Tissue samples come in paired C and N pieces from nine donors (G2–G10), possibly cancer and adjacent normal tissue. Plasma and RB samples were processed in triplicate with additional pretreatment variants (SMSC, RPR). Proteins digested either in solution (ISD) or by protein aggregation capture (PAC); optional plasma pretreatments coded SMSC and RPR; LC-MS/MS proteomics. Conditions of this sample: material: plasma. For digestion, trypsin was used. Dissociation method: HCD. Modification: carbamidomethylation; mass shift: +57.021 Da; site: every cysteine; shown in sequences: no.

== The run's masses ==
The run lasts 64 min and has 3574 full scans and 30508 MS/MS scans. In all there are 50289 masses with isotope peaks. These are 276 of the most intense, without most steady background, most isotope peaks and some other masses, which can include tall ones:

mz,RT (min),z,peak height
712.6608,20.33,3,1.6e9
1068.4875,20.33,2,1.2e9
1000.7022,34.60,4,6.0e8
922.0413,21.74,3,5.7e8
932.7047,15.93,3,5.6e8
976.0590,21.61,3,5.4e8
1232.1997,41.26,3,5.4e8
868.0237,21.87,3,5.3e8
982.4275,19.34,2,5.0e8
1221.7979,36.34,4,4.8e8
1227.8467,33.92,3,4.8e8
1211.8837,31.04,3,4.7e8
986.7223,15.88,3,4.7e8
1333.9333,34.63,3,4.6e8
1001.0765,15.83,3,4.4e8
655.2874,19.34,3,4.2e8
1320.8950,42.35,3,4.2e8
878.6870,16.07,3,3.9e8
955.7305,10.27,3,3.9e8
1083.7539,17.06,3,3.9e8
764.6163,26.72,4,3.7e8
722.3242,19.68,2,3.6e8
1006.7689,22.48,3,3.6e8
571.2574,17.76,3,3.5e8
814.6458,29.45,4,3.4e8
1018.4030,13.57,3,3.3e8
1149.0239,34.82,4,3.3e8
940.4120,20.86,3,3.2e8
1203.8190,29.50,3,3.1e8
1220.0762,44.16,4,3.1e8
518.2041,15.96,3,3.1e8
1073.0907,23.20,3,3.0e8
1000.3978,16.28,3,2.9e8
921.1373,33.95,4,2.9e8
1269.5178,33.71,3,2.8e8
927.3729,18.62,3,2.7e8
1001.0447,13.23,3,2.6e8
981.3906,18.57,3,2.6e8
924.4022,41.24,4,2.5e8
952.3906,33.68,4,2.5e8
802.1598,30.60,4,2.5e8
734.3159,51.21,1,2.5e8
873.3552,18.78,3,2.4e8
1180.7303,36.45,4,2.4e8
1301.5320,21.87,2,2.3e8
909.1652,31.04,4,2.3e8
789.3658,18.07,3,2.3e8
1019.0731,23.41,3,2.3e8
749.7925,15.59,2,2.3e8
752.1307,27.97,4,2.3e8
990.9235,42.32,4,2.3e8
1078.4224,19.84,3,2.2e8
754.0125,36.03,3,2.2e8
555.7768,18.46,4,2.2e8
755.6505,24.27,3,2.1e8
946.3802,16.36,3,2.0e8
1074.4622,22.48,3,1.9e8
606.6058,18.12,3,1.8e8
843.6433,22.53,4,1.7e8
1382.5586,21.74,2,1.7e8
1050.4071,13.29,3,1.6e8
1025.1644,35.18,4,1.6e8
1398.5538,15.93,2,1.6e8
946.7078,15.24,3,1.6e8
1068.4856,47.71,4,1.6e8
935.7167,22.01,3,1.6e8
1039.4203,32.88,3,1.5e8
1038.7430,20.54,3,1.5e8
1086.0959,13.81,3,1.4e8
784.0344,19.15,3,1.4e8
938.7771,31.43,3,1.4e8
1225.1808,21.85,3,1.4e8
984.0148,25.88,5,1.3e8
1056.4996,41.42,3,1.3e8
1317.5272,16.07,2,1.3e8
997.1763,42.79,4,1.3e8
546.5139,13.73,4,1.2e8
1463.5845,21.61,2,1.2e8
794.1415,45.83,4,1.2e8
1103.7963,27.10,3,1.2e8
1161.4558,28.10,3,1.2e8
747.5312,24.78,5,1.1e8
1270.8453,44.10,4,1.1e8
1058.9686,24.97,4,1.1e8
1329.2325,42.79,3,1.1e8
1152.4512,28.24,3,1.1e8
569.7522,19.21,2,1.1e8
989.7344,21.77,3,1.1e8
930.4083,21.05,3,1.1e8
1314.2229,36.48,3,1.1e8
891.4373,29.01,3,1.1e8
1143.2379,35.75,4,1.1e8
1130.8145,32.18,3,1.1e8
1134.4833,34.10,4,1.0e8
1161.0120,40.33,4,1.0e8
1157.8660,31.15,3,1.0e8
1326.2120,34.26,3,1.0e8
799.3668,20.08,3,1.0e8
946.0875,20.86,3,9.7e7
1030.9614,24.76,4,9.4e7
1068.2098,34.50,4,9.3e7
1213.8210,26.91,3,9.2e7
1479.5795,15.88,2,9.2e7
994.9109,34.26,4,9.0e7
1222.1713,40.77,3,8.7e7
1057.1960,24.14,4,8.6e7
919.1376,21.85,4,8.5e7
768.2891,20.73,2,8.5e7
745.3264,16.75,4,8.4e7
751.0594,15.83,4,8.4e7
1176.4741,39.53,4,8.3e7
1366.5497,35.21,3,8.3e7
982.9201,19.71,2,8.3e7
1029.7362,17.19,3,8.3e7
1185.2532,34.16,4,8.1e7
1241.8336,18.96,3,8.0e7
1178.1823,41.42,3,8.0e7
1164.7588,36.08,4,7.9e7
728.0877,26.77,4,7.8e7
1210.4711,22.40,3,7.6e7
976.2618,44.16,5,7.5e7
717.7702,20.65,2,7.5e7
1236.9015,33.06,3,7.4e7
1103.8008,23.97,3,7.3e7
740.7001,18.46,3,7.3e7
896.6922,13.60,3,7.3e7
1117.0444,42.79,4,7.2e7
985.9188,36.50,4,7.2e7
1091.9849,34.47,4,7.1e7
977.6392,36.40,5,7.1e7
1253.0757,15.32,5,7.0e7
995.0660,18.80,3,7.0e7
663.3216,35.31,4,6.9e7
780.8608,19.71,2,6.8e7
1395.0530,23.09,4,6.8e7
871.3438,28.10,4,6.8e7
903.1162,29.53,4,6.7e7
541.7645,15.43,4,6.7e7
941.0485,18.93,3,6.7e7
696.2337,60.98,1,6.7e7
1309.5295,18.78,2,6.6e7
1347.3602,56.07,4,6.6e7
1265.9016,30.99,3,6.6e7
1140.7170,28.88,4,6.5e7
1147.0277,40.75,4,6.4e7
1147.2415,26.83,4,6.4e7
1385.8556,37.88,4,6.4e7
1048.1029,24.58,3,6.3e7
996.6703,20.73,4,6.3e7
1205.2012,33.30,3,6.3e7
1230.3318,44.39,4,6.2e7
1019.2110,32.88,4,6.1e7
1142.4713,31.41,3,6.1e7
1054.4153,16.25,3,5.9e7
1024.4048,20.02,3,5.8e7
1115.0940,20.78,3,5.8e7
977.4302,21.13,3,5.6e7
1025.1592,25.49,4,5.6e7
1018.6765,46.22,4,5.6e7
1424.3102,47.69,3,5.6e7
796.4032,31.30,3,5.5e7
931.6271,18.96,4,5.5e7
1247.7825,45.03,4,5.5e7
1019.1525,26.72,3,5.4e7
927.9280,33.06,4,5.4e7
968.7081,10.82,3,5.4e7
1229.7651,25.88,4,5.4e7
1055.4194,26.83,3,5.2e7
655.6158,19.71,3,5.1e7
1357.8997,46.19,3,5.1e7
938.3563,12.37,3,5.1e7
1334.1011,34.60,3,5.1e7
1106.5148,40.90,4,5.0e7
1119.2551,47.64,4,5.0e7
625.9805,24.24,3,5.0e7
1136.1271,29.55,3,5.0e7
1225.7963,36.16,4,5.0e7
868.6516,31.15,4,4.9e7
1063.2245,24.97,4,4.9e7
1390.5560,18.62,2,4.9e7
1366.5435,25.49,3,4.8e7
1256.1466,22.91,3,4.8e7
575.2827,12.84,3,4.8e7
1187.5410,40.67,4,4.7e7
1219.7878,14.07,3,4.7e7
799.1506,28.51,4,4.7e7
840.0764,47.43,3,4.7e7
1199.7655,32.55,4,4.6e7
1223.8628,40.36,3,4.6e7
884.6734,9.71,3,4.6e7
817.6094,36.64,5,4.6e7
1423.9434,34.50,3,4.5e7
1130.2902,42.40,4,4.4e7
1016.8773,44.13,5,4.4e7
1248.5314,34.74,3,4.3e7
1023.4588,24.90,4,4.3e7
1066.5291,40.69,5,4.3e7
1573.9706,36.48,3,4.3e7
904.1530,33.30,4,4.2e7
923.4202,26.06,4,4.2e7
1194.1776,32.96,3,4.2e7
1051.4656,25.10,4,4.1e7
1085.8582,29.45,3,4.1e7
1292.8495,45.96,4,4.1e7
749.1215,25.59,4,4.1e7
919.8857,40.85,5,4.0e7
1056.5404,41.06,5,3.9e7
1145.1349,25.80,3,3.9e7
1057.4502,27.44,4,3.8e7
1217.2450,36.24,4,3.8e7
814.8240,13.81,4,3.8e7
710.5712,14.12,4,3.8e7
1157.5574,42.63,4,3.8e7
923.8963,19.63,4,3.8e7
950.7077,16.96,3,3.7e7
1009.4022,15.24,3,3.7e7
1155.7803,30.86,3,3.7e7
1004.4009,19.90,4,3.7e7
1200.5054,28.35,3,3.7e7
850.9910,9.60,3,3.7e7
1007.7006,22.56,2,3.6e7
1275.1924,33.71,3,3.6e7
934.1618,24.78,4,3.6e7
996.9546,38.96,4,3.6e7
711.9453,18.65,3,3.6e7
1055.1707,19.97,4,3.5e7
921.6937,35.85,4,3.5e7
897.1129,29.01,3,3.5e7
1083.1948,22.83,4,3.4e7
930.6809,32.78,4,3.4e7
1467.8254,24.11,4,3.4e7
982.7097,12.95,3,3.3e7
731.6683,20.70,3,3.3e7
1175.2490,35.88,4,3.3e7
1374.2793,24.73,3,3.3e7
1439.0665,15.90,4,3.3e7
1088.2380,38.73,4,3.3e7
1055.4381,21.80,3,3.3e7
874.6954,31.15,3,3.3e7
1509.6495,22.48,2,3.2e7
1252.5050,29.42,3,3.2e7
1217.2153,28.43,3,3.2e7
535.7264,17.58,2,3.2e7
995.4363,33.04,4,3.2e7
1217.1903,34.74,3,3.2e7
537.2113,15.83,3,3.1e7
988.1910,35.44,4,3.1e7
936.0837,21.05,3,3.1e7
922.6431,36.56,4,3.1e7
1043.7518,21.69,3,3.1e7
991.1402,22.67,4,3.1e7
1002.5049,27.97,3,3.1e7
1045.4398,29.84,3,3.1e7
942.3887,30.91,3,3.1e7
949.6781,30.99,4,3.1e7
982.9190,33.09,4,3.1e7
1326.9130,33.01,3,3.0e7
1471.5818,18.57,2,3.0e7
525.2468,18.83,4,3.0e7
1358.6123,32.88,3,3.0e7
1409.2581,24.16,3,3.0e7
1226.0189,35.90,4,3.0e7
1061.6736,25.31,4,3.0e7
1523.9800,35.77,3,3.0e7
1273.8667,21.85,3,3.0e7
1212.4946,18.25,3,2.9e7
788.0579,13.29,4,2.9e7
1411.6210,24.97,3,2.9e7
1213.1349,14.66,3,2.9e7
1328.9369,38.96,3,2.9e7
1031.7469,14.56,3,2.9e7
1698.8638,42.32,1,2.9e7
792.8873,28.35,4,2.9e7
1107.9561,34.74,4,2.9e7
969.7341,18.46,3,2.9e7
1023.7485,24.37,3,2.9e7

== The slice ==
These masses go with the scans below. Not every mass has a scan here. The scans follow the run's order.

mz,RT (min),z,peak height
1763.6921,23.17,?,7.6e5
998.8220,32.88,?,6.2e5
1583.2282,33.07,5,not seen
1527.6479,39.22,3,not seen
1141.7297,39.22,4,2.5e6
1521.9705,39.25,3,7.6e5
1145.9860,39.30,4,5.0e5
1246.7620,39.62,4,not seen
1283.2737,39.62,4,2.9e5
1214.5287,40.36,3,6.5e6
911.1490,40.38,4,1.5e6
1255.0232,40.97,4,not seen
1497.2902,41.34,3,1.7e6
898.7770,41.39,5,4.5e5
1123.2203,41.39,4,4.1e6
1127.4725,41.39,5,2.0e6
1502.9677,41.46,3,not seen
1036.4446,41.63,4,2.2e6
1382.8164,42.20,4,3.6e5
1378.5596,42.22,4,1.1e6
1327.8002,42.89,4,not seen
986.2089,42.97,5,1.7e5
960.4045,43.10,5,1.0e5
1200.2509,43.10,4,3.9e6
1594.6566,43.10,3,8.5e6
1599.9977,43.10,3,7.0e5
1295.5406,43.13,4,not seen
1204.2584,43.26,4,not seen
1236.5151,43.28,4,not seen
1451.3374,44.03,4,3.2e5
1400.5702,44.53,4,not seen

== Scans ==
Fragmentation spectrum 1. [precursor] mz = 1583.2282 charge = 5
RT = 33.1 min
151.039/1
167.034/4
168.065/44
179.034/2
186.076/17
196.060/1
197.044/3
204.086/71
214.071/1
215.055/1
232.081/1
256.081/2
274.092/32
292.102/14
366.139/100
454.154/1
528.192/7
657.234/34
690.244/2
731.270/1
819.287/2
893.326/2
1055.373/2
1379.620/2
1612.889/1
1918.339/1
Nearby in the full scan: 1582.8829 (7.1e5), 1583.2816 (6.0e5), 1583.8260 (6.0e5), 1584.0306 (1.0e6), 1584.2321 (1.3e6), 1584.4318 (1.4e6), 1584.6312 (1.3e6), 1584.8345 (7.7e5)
Peak identities: none made
Call: unknown

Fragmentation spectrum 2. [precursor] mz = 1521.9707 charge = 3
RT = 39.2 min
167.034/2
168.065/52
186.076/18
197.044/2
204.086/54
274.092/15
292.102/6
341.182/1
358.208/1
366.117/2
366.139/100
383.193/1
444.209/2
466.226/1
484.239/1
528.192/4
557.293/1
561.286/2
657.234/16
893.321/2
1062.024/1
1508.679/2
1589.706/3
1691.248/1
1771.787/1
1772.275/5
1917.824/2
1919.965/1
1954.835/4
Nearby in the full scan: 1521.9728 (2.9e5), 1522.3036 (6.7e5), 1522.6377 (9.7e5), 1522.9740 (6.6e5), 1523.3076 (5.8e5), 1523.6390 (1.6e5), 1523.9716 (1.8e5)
Peak identities: y3 +PNK = 358.208; b4 = 444.209; b5 +I = 557.293; y3-NH3 = 341.182; HexNAc-2H2O = 168.065; HexNAc-H2O = 186.076; HexNAc = 204.086; NeuAc-H2O = 274.092; NeuAc = 292.102; HexHexNAc = 366.139; Hex2HexNAc = 528.192; HexHexNAcNeuAc = 657.234; Y1++ = 1062.024; Y0 = 1919.965
Call: SVQEIQATFFYFTPN[Glycan:HexNAc6Hex7NeuAc1]K (prob. 0.90)

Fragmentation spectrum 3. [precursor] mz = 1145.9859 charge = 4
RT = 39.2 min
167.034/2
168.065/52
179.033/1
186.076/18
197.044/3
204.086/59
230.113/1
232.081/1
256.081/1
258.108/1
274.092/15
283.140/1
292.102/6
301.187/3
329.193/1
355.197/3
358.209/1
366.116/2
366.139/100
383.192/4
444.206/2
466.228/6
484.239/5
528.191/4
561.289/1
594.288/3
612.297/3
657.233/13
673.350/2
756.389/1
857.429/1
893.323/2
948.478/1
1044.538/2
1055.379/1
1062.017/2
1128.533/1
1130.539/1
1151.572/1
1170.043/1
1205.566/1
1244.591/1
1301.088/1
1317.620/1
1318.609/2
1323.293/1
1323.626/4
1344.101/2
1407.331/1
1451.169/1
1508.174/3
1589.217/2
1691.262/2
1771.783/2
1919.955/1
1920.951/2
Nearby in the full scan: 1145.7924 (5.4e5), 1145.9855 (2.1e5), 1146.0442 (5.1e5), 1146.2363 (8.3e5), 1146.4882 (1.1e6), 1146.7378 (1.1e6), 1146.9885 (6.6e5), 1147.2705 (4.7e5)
Peak identities: y3 +PNK = 358.209; b4 = 444.206; b7 +IQA = 756.389; b8 +T = 857.429; b10 +FF = 1151.572; HexNAc-2H2O = 168.065; HexNAc-H2O = 186.076; HexNAc = 204.086; HexHexNAc = 366.139; Hex2HexNAc = 528.191; Y1++ = 1062.017; Y3++ = 1244.591; Y0 = 1919.955; int. QE-CO = 230.113; int. QE = 258.108; Y0 M+1 = 1920.951
Call: SVQEIQATFFYFTPNK carrying about 2661 Da of N-glycan of unsettled composition (prob. 0.90)

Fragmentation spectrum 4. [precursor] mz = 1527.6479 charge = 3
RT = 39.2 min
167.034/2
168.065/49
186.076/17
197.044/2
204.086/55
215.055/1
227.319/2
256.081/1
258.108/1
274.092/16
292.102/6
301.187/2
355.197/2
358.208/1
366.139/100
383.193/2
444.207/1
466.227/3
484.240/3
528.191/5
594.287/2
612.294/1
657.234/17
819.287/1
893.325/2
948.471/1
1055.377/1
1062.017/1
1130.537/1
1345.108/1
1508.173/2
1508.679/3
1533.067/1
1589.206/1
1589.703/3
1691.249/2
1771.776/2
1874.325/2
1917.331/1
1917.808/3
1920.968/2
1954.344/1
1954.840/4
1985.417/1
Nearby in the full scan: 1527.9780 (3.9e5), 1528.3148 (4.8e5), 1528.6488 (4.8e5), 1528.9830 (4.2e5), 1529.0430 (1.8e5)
Peak identities: none made
Call: no peptide assigned

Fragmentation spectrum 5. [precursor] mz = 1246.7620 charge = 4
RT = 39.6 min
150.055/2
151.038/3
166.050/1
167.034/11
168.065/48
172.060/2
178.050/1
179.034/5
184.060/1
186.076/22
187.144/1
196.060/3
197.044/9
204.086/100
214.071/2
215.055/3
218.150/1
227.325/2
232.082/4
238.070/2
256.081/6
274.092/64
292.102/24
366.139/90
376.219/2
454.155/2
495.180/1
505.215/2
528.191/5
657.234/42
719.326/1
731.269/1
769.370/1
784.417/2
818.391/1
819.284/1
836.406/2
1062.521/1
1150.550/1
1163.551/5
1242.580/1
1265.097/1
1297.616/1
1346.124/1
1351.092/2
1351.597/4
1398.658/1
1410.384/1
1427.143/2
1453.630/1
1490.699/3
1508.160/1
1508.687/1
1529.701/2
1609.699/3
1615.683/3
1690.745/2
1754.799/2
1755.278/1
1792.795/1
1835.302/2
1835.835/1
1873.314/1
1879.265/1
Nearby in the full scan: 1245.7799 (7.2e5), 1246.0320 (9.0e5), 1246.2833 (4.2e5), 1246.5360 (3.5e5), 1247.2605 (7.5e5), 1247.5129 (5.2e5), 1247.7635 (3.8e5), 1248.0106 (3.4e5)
Peak identities: none made
Call: no confident match

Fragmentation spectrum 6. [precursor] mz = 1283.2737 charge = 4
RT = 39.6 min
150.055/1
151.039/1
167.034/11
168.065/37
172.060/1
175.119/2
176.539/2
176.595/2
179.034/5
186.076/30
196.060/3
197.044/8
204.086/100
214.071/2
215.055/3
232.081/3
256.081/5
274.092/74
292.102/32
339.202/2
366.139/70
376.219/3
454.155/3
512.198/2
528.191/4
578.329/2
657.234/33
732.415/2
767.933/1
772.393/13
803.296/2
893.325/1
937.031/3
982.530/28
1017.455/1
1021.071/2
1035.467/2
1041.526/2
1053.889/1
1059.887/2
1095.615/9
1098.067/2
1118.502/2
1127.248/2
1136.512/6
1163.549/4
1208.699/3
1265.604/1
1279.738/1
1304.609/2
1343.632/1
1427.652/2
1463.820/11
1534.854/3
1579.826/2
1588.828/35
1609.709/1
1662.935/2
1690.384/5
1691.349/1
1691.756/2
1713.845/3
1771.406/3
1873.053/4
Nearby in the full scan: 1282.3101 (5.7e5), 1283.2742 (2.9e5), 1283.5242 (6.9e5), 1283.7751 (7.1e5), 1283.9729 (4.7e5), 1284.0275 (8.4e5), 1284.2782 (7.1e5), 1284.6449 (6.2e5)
Peak identities: none made
Call: not identified

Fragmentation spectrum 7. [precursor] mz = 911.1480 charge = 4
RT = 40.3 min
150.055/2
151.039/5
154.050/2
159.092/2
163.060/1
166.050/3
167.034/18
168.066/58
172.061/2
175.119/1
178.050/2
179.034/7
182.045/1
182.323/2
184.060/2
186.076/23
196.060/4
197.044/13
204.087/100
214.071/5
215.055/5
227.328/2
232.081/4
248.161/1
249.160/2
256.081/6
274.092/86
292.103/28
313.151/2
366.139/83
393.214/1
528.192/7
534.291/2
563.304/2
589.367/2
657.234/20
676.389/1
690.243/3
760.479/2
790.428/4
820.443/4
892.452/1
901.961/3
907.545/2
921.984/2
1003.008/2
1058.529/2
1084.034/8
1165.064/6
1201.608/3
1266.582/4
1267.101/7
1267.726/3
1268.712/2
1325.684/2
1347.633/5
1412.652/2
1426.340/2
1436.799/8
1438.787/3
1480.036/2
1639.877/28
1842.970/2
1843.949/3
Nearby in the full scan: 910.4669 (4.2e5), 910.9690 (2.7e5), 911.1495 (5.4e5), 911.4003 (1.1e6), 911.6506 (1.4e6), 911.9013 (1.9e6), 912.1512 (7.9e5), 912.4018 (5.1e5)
Peak identities: y2 +TK = 248.161; y5 +SDI = 563.304; y6 +L = 676.389; y7 +N = 790.428; b5 = 534.291; a2 = 249.160; HexNAc-2H2O = 168.066; HexNAc-H2O = 186.076; HexNAc = 204.087; NeuAc-H2O = 274.092; NeuAc = 292.103; HexHexNAc = 366.139; Hex2HexNAc = 528.192; HexHexNAcNeuAc = 657.234; Y1++ = 820.443; Y2++ = 921.984; Y3++ = 1003.008; Y4++ = 1084.034; Y5++ = 1165.064; Y0 = 1436.799; Y1 = 1639.877; Y2 = 1842.970
Call: IYSGILN[Glycan:HexNAc4Hex5NeuAc2]LSDITK (prob. 0.90)

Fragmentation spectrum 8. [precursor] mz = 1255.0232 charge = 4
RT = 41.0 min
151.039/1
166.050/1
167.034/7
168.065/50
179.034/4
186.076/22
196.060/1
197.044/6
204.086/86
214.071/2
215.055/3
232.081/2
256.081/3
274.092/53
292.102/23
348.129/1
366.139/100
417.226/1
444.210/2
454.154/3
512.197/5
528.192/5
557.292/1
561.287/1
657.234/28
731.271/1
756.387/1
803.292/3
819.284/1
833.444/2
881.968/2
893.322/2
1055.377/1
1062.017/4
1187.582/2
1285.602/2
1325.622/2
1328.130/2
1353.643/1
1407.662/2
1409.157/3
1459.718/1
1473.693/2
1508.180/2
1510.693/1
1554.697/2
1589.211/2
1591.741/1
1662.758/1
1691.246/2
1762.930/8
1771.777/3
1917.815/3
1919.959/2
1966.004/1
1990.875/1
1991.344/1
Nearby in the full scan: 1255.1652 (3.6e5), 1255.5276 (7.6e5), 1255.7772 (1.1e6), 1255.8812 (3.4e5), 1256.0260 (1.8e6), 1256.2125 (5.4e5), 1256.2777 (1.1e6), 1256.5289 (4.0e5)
Peak identities: b4 = 444.210; b5 +I = 557.292; b7 +QA = 756.387; y12-NH3 = 1459.718; HexNAc-2H2O = 168.065; HexNAc-H2O = 186.076; HexNAc = 204.086; NeuAc-H2O = 274.092; NeuAc = 292.102; HexHexNAc = 366.139; Hex2HexNAc = 528.192; HexHexNAcNeuAc = 657.234; Y1++ = 1062.017; Y4++ = 1325.622; Y0 = 1919.959
Call: SVQEIQATFFYFTPNK carrying about 3097 Da of N-glycan of unsettled composition (prob. 0.90)

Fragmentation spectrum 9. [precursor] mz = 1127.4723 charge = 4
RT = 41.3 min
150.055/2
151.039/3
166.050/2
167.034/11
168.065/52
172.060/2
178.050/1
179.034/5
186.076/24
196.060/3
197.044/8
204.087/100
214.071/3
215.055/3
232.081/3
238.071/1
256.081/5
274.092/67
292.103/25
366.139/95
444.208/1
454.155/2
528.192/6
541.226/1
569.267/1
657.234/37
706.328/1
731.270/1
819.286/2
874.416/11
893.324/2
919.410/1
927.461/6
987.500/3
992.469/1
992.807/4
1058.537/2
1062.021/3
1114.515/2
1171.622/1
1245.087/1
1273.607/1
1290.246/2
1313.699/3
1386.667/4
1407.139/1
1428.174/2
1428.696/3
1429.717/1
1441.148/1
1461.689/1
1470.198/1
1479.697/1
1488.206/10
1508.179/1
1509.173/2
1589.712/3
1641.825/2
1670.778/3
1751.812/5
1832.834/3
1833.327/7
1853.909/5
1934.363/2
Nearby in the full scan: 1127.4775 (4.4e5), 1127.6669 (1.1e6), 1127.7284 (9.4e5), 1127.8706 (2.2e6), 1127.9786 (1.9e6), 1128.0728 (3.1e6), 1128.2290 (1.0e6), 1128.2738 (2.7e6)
Peak identities: none made
Call: unknown

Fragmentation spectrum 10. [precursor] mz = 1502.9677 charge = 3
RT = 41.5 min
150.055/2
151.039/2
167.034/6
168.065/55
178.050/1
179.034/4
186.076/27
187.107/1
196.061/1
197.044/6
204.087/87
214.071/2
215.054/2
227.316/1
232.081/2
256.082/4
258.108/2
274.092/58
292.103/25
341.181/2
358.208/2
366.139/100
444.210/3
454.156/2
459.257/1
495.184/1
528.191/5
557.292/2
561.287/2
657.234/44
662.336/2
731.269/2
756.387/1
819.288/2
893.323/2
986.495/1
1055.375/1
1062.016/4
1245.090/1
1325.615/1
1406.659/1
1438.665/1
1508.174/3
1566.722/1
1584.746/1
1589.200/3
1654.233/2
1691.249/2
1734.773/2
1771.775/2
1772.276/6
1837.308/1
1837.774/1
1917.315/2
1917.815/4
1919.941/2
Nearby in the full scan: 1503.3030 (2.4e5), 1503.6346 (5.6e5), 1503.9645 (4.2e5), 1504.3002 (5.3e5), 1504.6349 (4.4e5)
Peak identities: y3 +PNK = 358.208; y4 +T = 459.257; b2 +SV = 187.107; b4 +QE = 444.210; b5 +I = 557.292; b7 +QA = 756.387; y3-NH3 = 341.181; b9-H2O = 986.495; HexNAc-2H2O = 168.065; HexNAc-H2O = 186.076; HexNAc = 204.087; NeuAc-H2O = 274.092; NeuAc = 292.103; HexHexNAc = 366.139; Hex2HexNAc = 528.191; HexHexNAcNeuAc = 657.234; Y1++ = 1062.016; Y4++ = 1325.615; Y0 = 1919.941; int. QE = 258.108
Call: SVQEIQATFFYFTPNK with an N-glycan of about 2587 Da, composition not settled (prob. 0.90)

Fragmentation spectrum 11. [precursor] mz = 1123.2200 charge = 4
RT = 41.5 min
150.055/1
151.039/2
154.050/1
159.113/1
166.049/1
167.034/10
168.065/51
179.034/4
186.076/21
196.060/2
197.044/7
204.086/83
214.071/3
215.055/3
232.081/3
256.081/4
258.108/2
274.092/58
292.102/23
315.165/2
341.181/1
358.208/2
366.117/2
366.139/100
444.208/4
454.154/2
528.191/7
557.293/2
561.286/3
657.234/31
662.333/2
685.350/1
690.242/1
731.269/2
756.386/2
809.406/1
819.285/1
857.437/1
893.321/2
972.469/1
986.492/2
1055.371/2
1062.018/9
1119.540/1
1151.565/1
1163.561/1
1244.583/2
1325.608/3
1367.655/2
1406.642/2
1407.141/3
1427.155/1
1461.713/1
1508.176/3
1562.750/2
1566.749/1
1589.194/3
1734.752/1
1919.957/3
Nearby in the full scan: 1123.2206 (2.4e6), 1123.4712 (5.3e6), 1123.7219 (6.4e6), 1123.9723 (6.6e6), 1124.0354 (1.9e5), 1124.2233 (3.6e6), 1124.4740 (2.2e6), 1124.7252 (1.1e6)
Peak identities: y3 +PNK = 358.208; b3 +SVQ = 315.165; b4 +E = 444.208; b5 +I = 557.293; b6 +Q = 685.350; b7 +A = 756.386; b8 +T = 857.437; b10 +FF = 1151.565; b12 +YF = 1461.713; b13 +T = 1562.750; y3-NH3 = 341.181; b9-H2O = 986.492; a2 = 159.113; HexNAc-2H2O = 168.065; HexNAc-H2O = 186.076; HexNAc = 204.086; NeuAc-H2O = 274.092; NeuAc = 292.102; HexHexNAc = 366.139; Hex2HexNAc = 528.191; HexHexNAcNeuAc = 657.234; Y1++ = 1062.018; Y2++ = 1163.561; Y3++ = 1244.583; Y4++ = 1325.608; Y5++ = 1406.642; Y0 = 1919.957; int. QE = 258.108; Y5++ M+1 = 1407.141
Call: SVQEIQATFFYFTPN[Glycan:HexNAc5Hex6NeuAc2]K (prob. 0.90)

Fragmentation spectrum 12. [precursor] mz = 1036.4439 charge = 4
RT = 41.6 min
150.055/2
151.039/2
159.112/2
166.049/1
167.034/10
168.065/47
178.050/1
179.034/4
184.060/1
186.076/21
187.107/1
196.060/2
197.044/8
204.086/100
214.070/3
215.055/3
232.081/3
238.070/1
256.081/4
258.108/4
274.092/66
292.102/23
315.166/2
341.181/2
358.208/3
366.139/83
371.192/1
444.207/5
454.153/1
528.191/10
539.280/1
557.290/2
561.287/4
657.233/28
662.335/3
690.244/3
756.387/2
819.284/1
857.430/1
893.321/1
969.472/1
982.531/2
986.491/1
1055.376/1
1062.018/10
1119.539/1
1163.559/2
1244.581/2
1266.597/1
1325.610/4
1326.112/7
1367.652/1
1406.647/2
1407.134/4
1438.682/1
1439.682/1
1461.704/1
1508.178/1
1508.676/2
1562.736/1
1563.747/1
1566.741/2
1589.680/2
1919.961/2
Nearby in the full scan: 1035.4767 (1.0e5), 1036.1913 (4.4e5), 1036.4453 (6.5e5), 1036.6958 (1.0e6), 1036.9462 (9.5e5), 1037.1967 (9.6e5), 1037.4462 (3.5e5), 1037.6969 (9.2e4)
Peak identities: y3 +PNK = 358.208; b2 +SV = 187.107; b3 +Q = 315.166; b4 +E = 444.207; b5 +I = 557.290; b7 +QA = 756.387; b8 +T = 857.430; b12 = 1461.704; b13 +T = 1562.736; y3-NH3 = 341.181; b5-H2O = 539.280; b9-H2O = 986.491; a2 = 159.112; HexNAc-2H2O = 168.065; HexNAc-H2O = 186.076; HexNAc = 204.086; HexHexNAc = 366.139; Hex2HexNAc = 528.191; Y1++ = 1062.018; Y2++ = 1163.559; Y3++ = 1244.581; Y4++ = 1325.610; Y5++ = 1406.647; Y0 = 1919.961; int. QE = 258.108; int. QEI = 371.192; Y4++ M+1 = 1326.112; b13 M+1 = 1563.747
Call: SVQEIQATFFYFTPNK plus an N-glycan near 2223 Da; its composition is open (prob. 0.90)

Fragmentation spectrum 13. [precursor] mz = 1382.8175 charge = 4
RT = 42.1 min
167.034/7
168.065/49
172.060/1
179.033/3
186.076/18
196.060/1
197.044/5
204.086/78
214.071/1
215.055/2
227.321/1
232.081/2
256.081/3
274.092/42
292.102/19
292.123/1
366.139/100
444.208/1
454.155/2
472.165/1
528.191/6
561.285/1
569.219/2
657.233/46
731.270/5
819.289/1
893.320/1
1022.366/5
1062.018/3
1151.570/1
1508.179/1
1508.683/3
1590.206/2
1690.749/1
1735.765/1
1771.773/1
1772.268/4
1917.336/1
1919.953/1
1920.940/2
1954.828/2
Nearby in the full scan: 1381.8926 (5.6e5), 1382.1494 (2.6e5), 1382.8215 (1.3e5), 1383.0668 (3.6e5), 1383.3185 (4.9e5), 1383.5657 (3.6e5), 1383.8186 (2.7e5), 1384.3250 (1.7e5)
Peak identities: none made
Call: unidentified

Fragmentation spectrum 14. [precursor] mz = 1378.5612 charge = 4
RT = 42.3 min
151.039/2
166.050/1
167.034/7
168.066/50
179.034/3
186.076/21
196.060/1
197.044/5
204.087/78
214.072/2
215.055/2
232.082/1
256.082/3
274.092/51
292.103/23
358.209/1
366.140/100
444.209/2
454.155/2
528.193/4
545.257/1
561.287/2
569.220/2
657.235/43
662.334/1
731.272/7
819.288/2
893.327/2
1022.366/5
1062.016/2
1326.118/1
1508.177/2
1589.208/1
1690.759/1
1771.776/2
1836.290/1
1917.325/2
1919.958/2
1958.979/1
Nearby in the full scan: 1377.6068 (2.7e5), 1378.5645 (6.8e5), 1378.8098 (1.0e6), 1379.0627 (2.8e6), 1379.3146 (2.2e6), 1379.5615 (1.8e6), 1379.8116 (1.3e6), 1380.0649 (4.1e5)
Peak identities: none made
Call: no peptide assigned

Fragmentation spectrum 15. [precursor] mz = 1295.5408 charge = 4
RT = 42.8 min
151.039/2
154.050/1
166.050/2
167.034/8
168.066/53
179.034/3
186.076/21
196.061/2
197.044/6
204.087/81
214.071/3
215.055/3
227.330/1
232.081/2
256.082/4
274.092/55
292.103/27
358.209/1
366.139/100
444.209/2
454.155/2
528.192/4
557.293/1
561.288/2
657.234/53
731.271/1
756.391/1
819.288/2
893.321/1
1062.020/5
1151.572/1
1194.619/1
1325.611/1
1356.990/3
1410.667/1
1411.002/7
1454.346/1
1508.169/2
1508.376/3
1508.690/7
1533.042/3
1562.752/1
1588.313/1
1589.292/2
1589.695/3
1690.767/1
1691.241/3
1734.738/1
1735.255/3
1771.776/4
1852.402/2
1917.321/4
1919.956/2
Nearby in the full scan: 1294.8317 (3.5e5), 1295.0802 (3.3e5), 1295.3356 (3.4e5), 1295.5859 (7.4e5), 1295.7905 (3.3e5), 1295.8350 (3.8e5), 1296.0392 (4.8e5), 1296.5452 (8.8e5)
Peak identities: y3 +PNK = 358.209; b4 = 444.209; b5 +I = 557.293; b7 +QA = 756.391; b10 +TFF = 1151.572; b13 +YFT = 1562.752; HexNAc-2H2O = 168.066; HexNAc-H2O = 186.076; HexNAc = 204.087; NeuAc-H2O = 274.092; NeuAc = 292.103; HexHexNAc = 366.139; Hex2HexNAc = 528.192; HexHexNAcNeuAc = 657.234; Y1++ = 1062.020; Y4++ = 1325.611; Y0 = 1919.956
Call: SVQEIQATFFYFTPNK plus an N-glycan near 3259 Da; its composition is open (prob. 0.90)

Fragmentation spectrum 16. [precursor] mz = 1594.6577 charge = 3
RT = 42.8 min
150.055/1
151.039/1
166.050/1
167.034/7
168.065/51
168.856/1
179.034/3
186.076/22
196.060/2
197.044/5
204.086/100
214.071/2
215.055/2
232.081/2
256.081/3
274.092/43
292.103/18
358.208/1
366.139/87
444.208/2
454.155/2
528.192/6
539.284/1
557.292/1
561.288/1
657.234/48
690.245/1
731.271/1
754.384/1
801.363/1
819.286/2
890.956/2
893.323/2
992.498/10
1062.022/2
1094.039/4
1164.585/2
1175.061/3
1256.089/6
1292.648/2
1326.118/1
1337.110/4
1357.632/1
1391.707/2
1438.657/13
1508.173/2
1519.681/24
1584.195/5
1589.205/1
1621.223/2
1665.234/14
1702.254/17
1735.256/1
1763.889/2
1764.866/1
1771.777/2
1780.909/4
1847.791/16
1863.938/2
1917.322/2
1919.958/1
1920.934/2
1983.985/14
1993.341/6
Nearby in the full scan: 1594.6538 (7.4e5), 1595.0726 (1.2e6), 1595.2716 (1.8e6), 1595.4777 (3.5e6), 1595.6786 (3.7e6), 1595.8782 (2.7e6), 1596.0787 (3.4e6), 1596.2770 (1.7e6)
Peak identities: y3 +PNK = 358.208; y9 = 1164.585; b4 = 444.208; b5 +I = 557.292; b5-H2O = 539.284; HexNAc-2H2O = 168.065; HexNAc-H2O = 186.076; HexNAc = 204.086; NeuAc-H2O = 274.092; NeuAc = 292.103; HexHexNAc = 366.139; Hex2HexNAc = 528.192; HexHexNAcNeuAc = 657.234; Y1++ = 1062.022; Y0 = 1919.958
Call: SVQEIQATFFYFTPN[Glycan:HexNAc5Hex6NeuAc3]K picked at isotope +1 (prob. 0.90)

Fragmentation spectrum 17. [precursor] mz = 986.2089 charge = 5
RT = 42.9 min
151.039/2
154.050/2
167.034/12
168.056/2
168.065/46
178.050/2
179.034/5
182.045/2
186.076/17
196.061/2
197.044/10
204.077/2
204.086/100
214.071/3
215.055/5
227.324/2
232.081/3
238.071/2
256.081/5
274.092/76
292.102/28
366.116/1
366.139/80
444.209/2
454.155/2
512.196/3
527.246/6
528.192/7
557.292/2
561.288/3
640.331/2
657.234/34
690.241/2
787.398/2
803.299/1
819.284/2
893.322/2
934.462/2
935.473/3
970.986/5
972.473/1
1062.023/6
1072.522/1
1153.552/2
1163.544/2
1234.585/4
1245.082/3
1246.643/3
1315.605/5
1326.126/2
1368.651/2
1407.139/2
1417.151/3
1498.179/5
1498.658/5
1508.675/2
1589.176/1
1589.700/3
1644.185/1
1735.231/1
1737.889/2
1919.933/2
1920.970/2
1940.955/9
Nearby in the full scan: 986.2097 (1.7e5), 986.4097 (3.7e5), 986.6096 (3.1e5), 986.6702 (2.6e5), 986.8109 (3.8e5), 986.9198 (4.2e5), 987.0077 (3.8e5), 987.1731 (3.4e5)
Peak identities: none made
Call: no peptide assigned

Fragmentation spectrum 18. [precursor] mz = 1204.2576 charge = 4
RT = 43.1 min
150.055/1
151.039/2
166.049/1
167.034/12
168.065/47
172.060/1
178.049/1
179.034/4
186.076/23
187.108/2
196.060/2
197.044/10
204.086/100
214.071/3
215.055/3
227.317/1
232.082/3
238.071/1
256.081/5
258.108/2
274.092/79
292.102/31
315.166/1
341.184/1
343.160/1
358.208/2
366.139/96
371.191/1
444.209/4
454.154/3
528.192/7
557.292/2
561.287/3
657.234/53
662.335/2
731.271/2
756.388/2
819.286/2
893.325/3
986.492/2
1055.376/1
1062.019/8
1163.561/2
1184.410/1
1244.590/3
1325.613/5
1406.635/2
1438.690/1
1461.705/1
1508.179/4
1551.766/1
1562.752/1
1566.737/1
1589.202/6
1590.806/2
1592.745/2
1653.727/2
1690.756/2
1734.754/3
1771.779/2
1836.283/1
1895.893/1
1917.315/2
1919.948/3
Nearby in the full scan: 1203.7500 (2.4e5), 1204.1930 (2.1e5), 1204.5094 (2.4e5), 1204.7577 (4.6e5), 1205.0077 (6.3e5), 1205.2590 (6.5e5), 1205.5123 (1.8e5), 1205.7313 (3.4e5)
Peak identities: y3 +PNK = 358.208; b2 +SV = 187.108; b3 +Q = 315.166; b4 +E = 444.209; b5 +I = 557.292; b7 +QA = 756.388; b12 = 1461.705; b13 +T = 1562.752; y3-NH3 = 341.184; b9-H2O = 986.492; HexNAc-2H2O = 168.065; HexNAc-H2O = 186.076; HexNAc = 204.086; NeuAc-H2O = 274.092; NeuAc = 292.102; HexHexNAc = 366.139; Hex2HexNAc = 528.192; HexHexNAcNeuAc = 657.234; Y1++ = 1062.019; Y2++ = 1163.561; Y3++ = 1244.590; Y4++ = 1325.613; Y5++ = 1406.635; Y0 = 1919.948; int. QE = 258.108; int. QEI = 371.191
Call: SVQEIQATFFYFTPNK with an N-glycan of about 2894 Da, composition not settled (prob. 0.90)

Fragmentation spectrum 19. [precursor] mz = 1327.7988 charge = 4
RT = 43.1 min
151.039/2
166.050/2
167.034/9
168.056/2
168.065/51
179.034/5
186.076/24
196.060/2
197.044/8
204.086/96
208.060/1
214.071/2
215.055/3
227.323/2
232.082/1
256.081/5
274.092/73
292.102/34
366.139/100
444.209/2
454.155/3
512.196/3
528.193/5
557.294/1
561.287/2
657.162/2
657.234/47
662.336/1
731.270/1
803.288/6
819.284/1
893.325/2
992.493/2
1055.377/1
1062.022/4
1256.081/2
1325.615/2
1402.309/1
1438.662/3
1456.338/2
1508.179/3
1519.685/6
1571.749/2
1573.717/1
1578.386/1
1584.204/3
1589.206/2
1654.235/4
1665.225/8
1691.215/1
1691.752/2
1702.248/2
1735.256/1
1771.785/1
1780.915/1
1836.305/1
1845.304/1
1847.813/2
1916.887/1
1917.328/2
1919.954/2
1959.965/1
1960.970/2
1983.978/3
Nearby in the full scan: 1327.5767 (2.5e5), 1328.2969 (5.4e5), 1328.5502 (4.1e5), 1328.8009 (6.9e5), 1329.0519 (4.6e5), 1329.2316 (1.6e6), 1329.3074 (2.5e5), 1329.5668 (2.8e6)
Peak identities: none made
Call: unassigned

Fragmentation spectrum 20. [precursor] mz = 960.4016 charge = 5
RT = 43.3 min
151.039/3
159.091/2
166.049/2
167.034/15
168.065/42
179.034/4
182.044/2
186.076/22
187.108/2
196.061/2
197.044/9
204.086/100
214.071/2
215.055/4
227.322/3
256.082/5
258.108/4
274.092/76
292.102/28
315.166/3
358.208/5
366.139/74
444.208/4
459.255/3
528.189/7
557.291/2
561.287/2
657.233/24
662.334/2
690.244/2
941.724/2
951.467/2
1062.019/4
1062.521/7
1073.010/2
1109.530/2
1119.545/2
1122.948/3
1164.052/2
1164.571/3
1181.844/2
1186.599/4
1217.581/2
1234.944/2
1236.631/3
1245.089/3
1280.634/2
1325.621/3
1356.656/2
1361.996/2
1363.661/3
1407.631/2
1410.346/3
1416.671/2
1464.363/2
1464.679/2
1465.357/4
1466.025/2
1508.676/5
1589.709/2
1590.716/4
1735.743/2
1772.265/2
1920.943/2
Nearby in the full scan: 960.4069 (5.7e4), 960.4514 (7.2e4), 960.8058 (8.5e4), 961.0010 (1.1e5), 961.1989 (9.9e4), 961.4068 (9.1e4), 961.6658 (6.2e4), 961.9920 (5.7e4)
Peak identities: y3 +PNK = 358.208; y4 +T = 459.255; y9 = 1164.571; y11 +QA = 1363.661; b2 +SV = 187.108; b3 +Q = 315.166; b4 +E = 444.208; b5 +I = 557.291; HexNAc-2H2O = 168.065; HexNAc-H2O = 186.076; HexNAc = 204.086; NeuAc-H2O = 274.092; NeuAc = 292.102; HexHexNAc = 366.139; Hex2HexNAc = 528.189; HexHexNAcNeuAc = 657.233; Y1++ = 1062.019; Y4++ = 1325.621; int. QE = 258.108; Y1++ M+1 = 1062.521
Call: SVQEIQATFFYFTPNK carrying about 2878 Da of N-glycan of unsettled composition (prob. 0.90)

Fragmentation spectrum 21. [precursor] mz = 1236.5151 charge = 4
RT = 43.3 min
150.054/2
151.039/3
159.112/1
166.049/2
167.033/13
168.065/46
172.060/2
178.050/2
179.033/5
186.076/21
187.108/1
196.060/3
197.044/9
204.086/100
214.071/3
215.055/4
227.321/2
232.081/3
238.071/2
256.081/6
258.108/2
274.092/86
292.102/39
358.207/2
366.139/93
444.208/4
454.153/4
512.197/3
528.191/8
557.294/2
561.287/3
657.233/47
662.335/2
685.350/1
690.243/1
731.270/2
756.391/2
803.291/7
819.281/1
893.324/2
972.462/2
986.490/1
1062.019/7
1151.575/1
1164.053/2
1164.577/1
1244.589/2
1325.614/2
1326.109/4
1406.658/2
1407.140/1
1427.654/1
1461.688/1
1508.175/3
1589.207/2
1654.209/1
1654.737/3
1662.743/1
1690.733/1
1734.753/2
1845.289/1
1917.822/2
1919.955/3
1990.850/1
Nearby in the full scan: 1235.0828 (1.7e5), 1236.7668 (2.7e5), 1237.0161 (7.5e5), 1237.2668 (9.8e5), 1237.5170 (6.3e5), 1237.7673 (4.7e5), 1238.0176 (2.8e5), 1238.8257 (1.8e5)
Peak identities: y3 +PNK = 358.207; y9 = 1164.577; b2 +SV = 187.108; b4 +QE = 444.208; b5 +I = 557.294; b6 +Q = 685.350; b7 +A = 756.391; b10 +TFF = 1151.575; b12 +YF = 1461.688; b9-H2O = 986.490; a2 = 159.112; HexNAc-2H2O = 168.065; HexNAc-H2O = 186.076; HexNAc = 204.086; NeuAc-H2O = 274.092; NeuAc = 292.102; HexHexNAc = 366.139; Hex2HexNAc = 528.191; HexHexNAcNeuAc = 657.233; Y1++ = 1062.019; Y3++ = 1244.589; Y4++ = 1325.614; Y5++ = 1406.658; Y0 = 1919.955; int. QE = 258.108; Y4++ M+1 = 1326.109
Call: SVQEIQATFFYFTPNK with an N-glycan of about 3023 Da, composition not settled (prob. 0.90)

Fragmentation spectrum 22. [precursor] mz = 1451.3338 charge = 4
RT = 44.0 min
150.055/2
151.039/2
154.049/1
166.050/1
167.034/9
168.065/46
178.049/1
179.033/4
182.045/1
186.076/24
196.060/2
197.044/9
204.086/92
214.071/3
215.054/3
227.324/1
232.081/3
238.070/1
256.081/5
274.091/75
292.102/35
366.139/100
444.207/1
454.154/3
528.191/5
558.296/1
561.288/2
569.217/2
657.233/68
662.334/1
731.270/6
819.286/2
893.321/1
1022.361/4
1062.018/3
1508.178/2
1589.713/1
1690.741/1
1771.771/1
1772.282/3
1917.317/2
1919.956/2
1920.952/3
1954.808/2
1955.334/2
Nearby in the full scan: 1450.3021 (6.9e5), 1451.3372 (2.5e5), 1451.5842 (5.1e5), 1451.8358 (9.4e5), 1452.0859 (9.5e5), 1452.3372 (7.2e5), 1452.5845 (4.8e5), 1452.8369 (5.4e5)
Peak identities: none made
Call: not identified

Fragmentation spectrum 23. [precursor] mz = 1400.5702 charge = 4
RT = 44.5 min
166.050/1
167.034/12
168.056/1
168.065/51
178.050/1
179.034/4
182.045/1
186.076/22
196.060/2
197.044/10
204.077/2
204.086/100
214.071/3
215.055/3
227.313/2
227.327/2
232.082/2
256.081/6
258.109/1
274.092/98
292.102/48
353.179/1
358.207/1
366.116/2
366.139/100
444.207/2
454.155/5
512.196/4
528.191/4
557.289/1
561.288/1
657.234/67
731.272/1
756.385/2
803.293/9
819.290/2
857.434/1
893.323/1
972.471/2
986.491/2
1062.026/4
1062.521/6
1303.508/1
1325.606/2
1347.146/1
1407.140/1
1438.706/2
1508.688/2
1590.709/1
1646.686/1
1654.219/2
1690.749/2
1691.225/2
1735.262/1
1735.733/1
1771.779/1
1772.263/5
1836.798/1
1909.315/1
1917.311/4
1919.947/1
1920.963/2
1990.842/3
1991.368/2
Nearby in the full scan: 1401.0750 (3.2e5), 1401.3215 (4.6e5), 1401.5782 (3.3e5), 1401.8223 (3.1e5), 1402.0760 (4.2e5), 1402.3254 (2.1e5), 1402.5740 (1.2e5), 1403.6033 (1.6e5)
Peak identities: y3 +PNK = 358.207; b4 = 444.207; b5 +I = 557.289; b7 +QA = 756.385; b8 +T = 857.434; b9-H2O = 986.491; HexNAc-2H2O = 168.065; HexNAc-H2O = 186.076; HexNAc = 204.086; NeuAc-H2O = 274.092; NeuAc = 292.102; HexHexNAc = 366.139; Hex2HexNAc = 528.191; HexHexNAcNeuAc = 657.234; Y1++ = 1062.026; Y4++ = 1325.606; Y0 = 1919.947; int. QE = 258.109; Y1++ M+1 = 1062.521; Y0 M+1 = 1920.963
Call: SVQEIQATFFYFTPNK, glycosylated (about 3679 Da of glycan, composition uncertain) (prob. 0.90)

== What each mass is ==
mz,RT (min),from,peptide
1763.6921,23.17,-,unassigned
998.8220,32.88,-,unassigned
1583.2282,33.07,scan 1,unassigned
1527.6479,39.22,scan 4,unassigned
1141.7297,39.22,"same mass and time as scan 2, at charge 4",SVQEIQATFFYFTPN[Glycan:HexNAc6Hex7NeuAc1]K
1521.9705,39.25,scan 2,SVQEIQATFFYFTPN[Glycan:HexNAc6Hex7NeuAc1]K
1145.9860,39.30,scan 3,"SVQEIQATFFYFTPNK, glycosylated (about 2661 Da of glycan, composition uncertain)"
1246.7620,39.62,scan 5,unassigned
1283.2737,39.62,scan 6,unassigned
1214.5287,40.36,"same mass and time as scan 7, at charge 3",IYSGILN[Glycan:HexNAc4Hex5NeuAc2]LSDITK
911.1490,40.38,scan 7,IYSGILN[Glycan:HexNAc4Hex5NeuAc2]LSDITK
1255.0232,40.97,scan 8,"SVQEIQATFFYFTPNK with an N-glycan of about 3097 Da, composition not settled"
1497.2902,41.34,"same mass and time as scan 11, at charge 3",SVQEIQATFFYFTPN[Glycan:HexNAc5Hex6NeuAc2]K
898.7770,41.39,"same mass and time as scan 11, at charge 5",SVQEIQATFFYFTPN[Glycan:HexNAc5Hex6NeuAc2]K
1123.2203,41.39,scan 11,SVQEIQATFFYFTPN[Glycan:HexNAc5Hex6NeuAc2]K
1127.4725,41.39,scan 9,unassigned
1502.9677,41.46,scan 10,"SVQEIQATFFYFTPNK, glycosylated (about 2587 Da of glycan, composition uncertain)"
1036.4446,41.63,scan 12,"SVQEIQATFFYFTPNK, glycosylated (about 2223 Da of glycan, composition uncertain)"
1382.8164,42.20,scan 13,unassigned
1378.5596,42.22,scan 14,unassigned
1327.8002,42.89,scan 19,unassigned
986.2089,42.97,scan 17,unassigned
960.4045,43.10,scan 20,"SVQEIQATFFYFTPNK with an N-glycan of about 2878 Da, composition not settled"
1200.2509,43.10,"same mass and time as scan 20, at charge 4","SVQEIQATFFYFTPNK, glycosylated (about 2878 Da of glycan, composition uncertain)"
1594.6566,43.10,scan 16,SVQEIQATFFYFTPN[Glycan:HexNAc5Hex6NeuAc3]K picked at isotope +1
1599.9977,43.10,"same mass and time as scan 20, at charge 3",SVQEIQATFFYFTPNK carrying about 2878 Da of N-glycan of unsettled composition
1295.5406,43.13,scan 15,SVQEIQATFFYFTPNK carrying about 3259 Da of N-glycan of unsettled composition
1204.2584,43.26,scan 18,"SVQEIQATFFYFTPNK, glycosylated (about 2894 Da of glycan, composition uncertain)"
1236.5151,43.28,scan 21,SVQEIQATFFYFTPNK plus an N-glycan near 3023 Da; its composition is open
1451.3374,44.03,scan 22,unassigned
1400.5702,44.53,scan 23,"SVQEIQATFFYFTPNK with an N-glycan of about 3679 Da, composition not settled"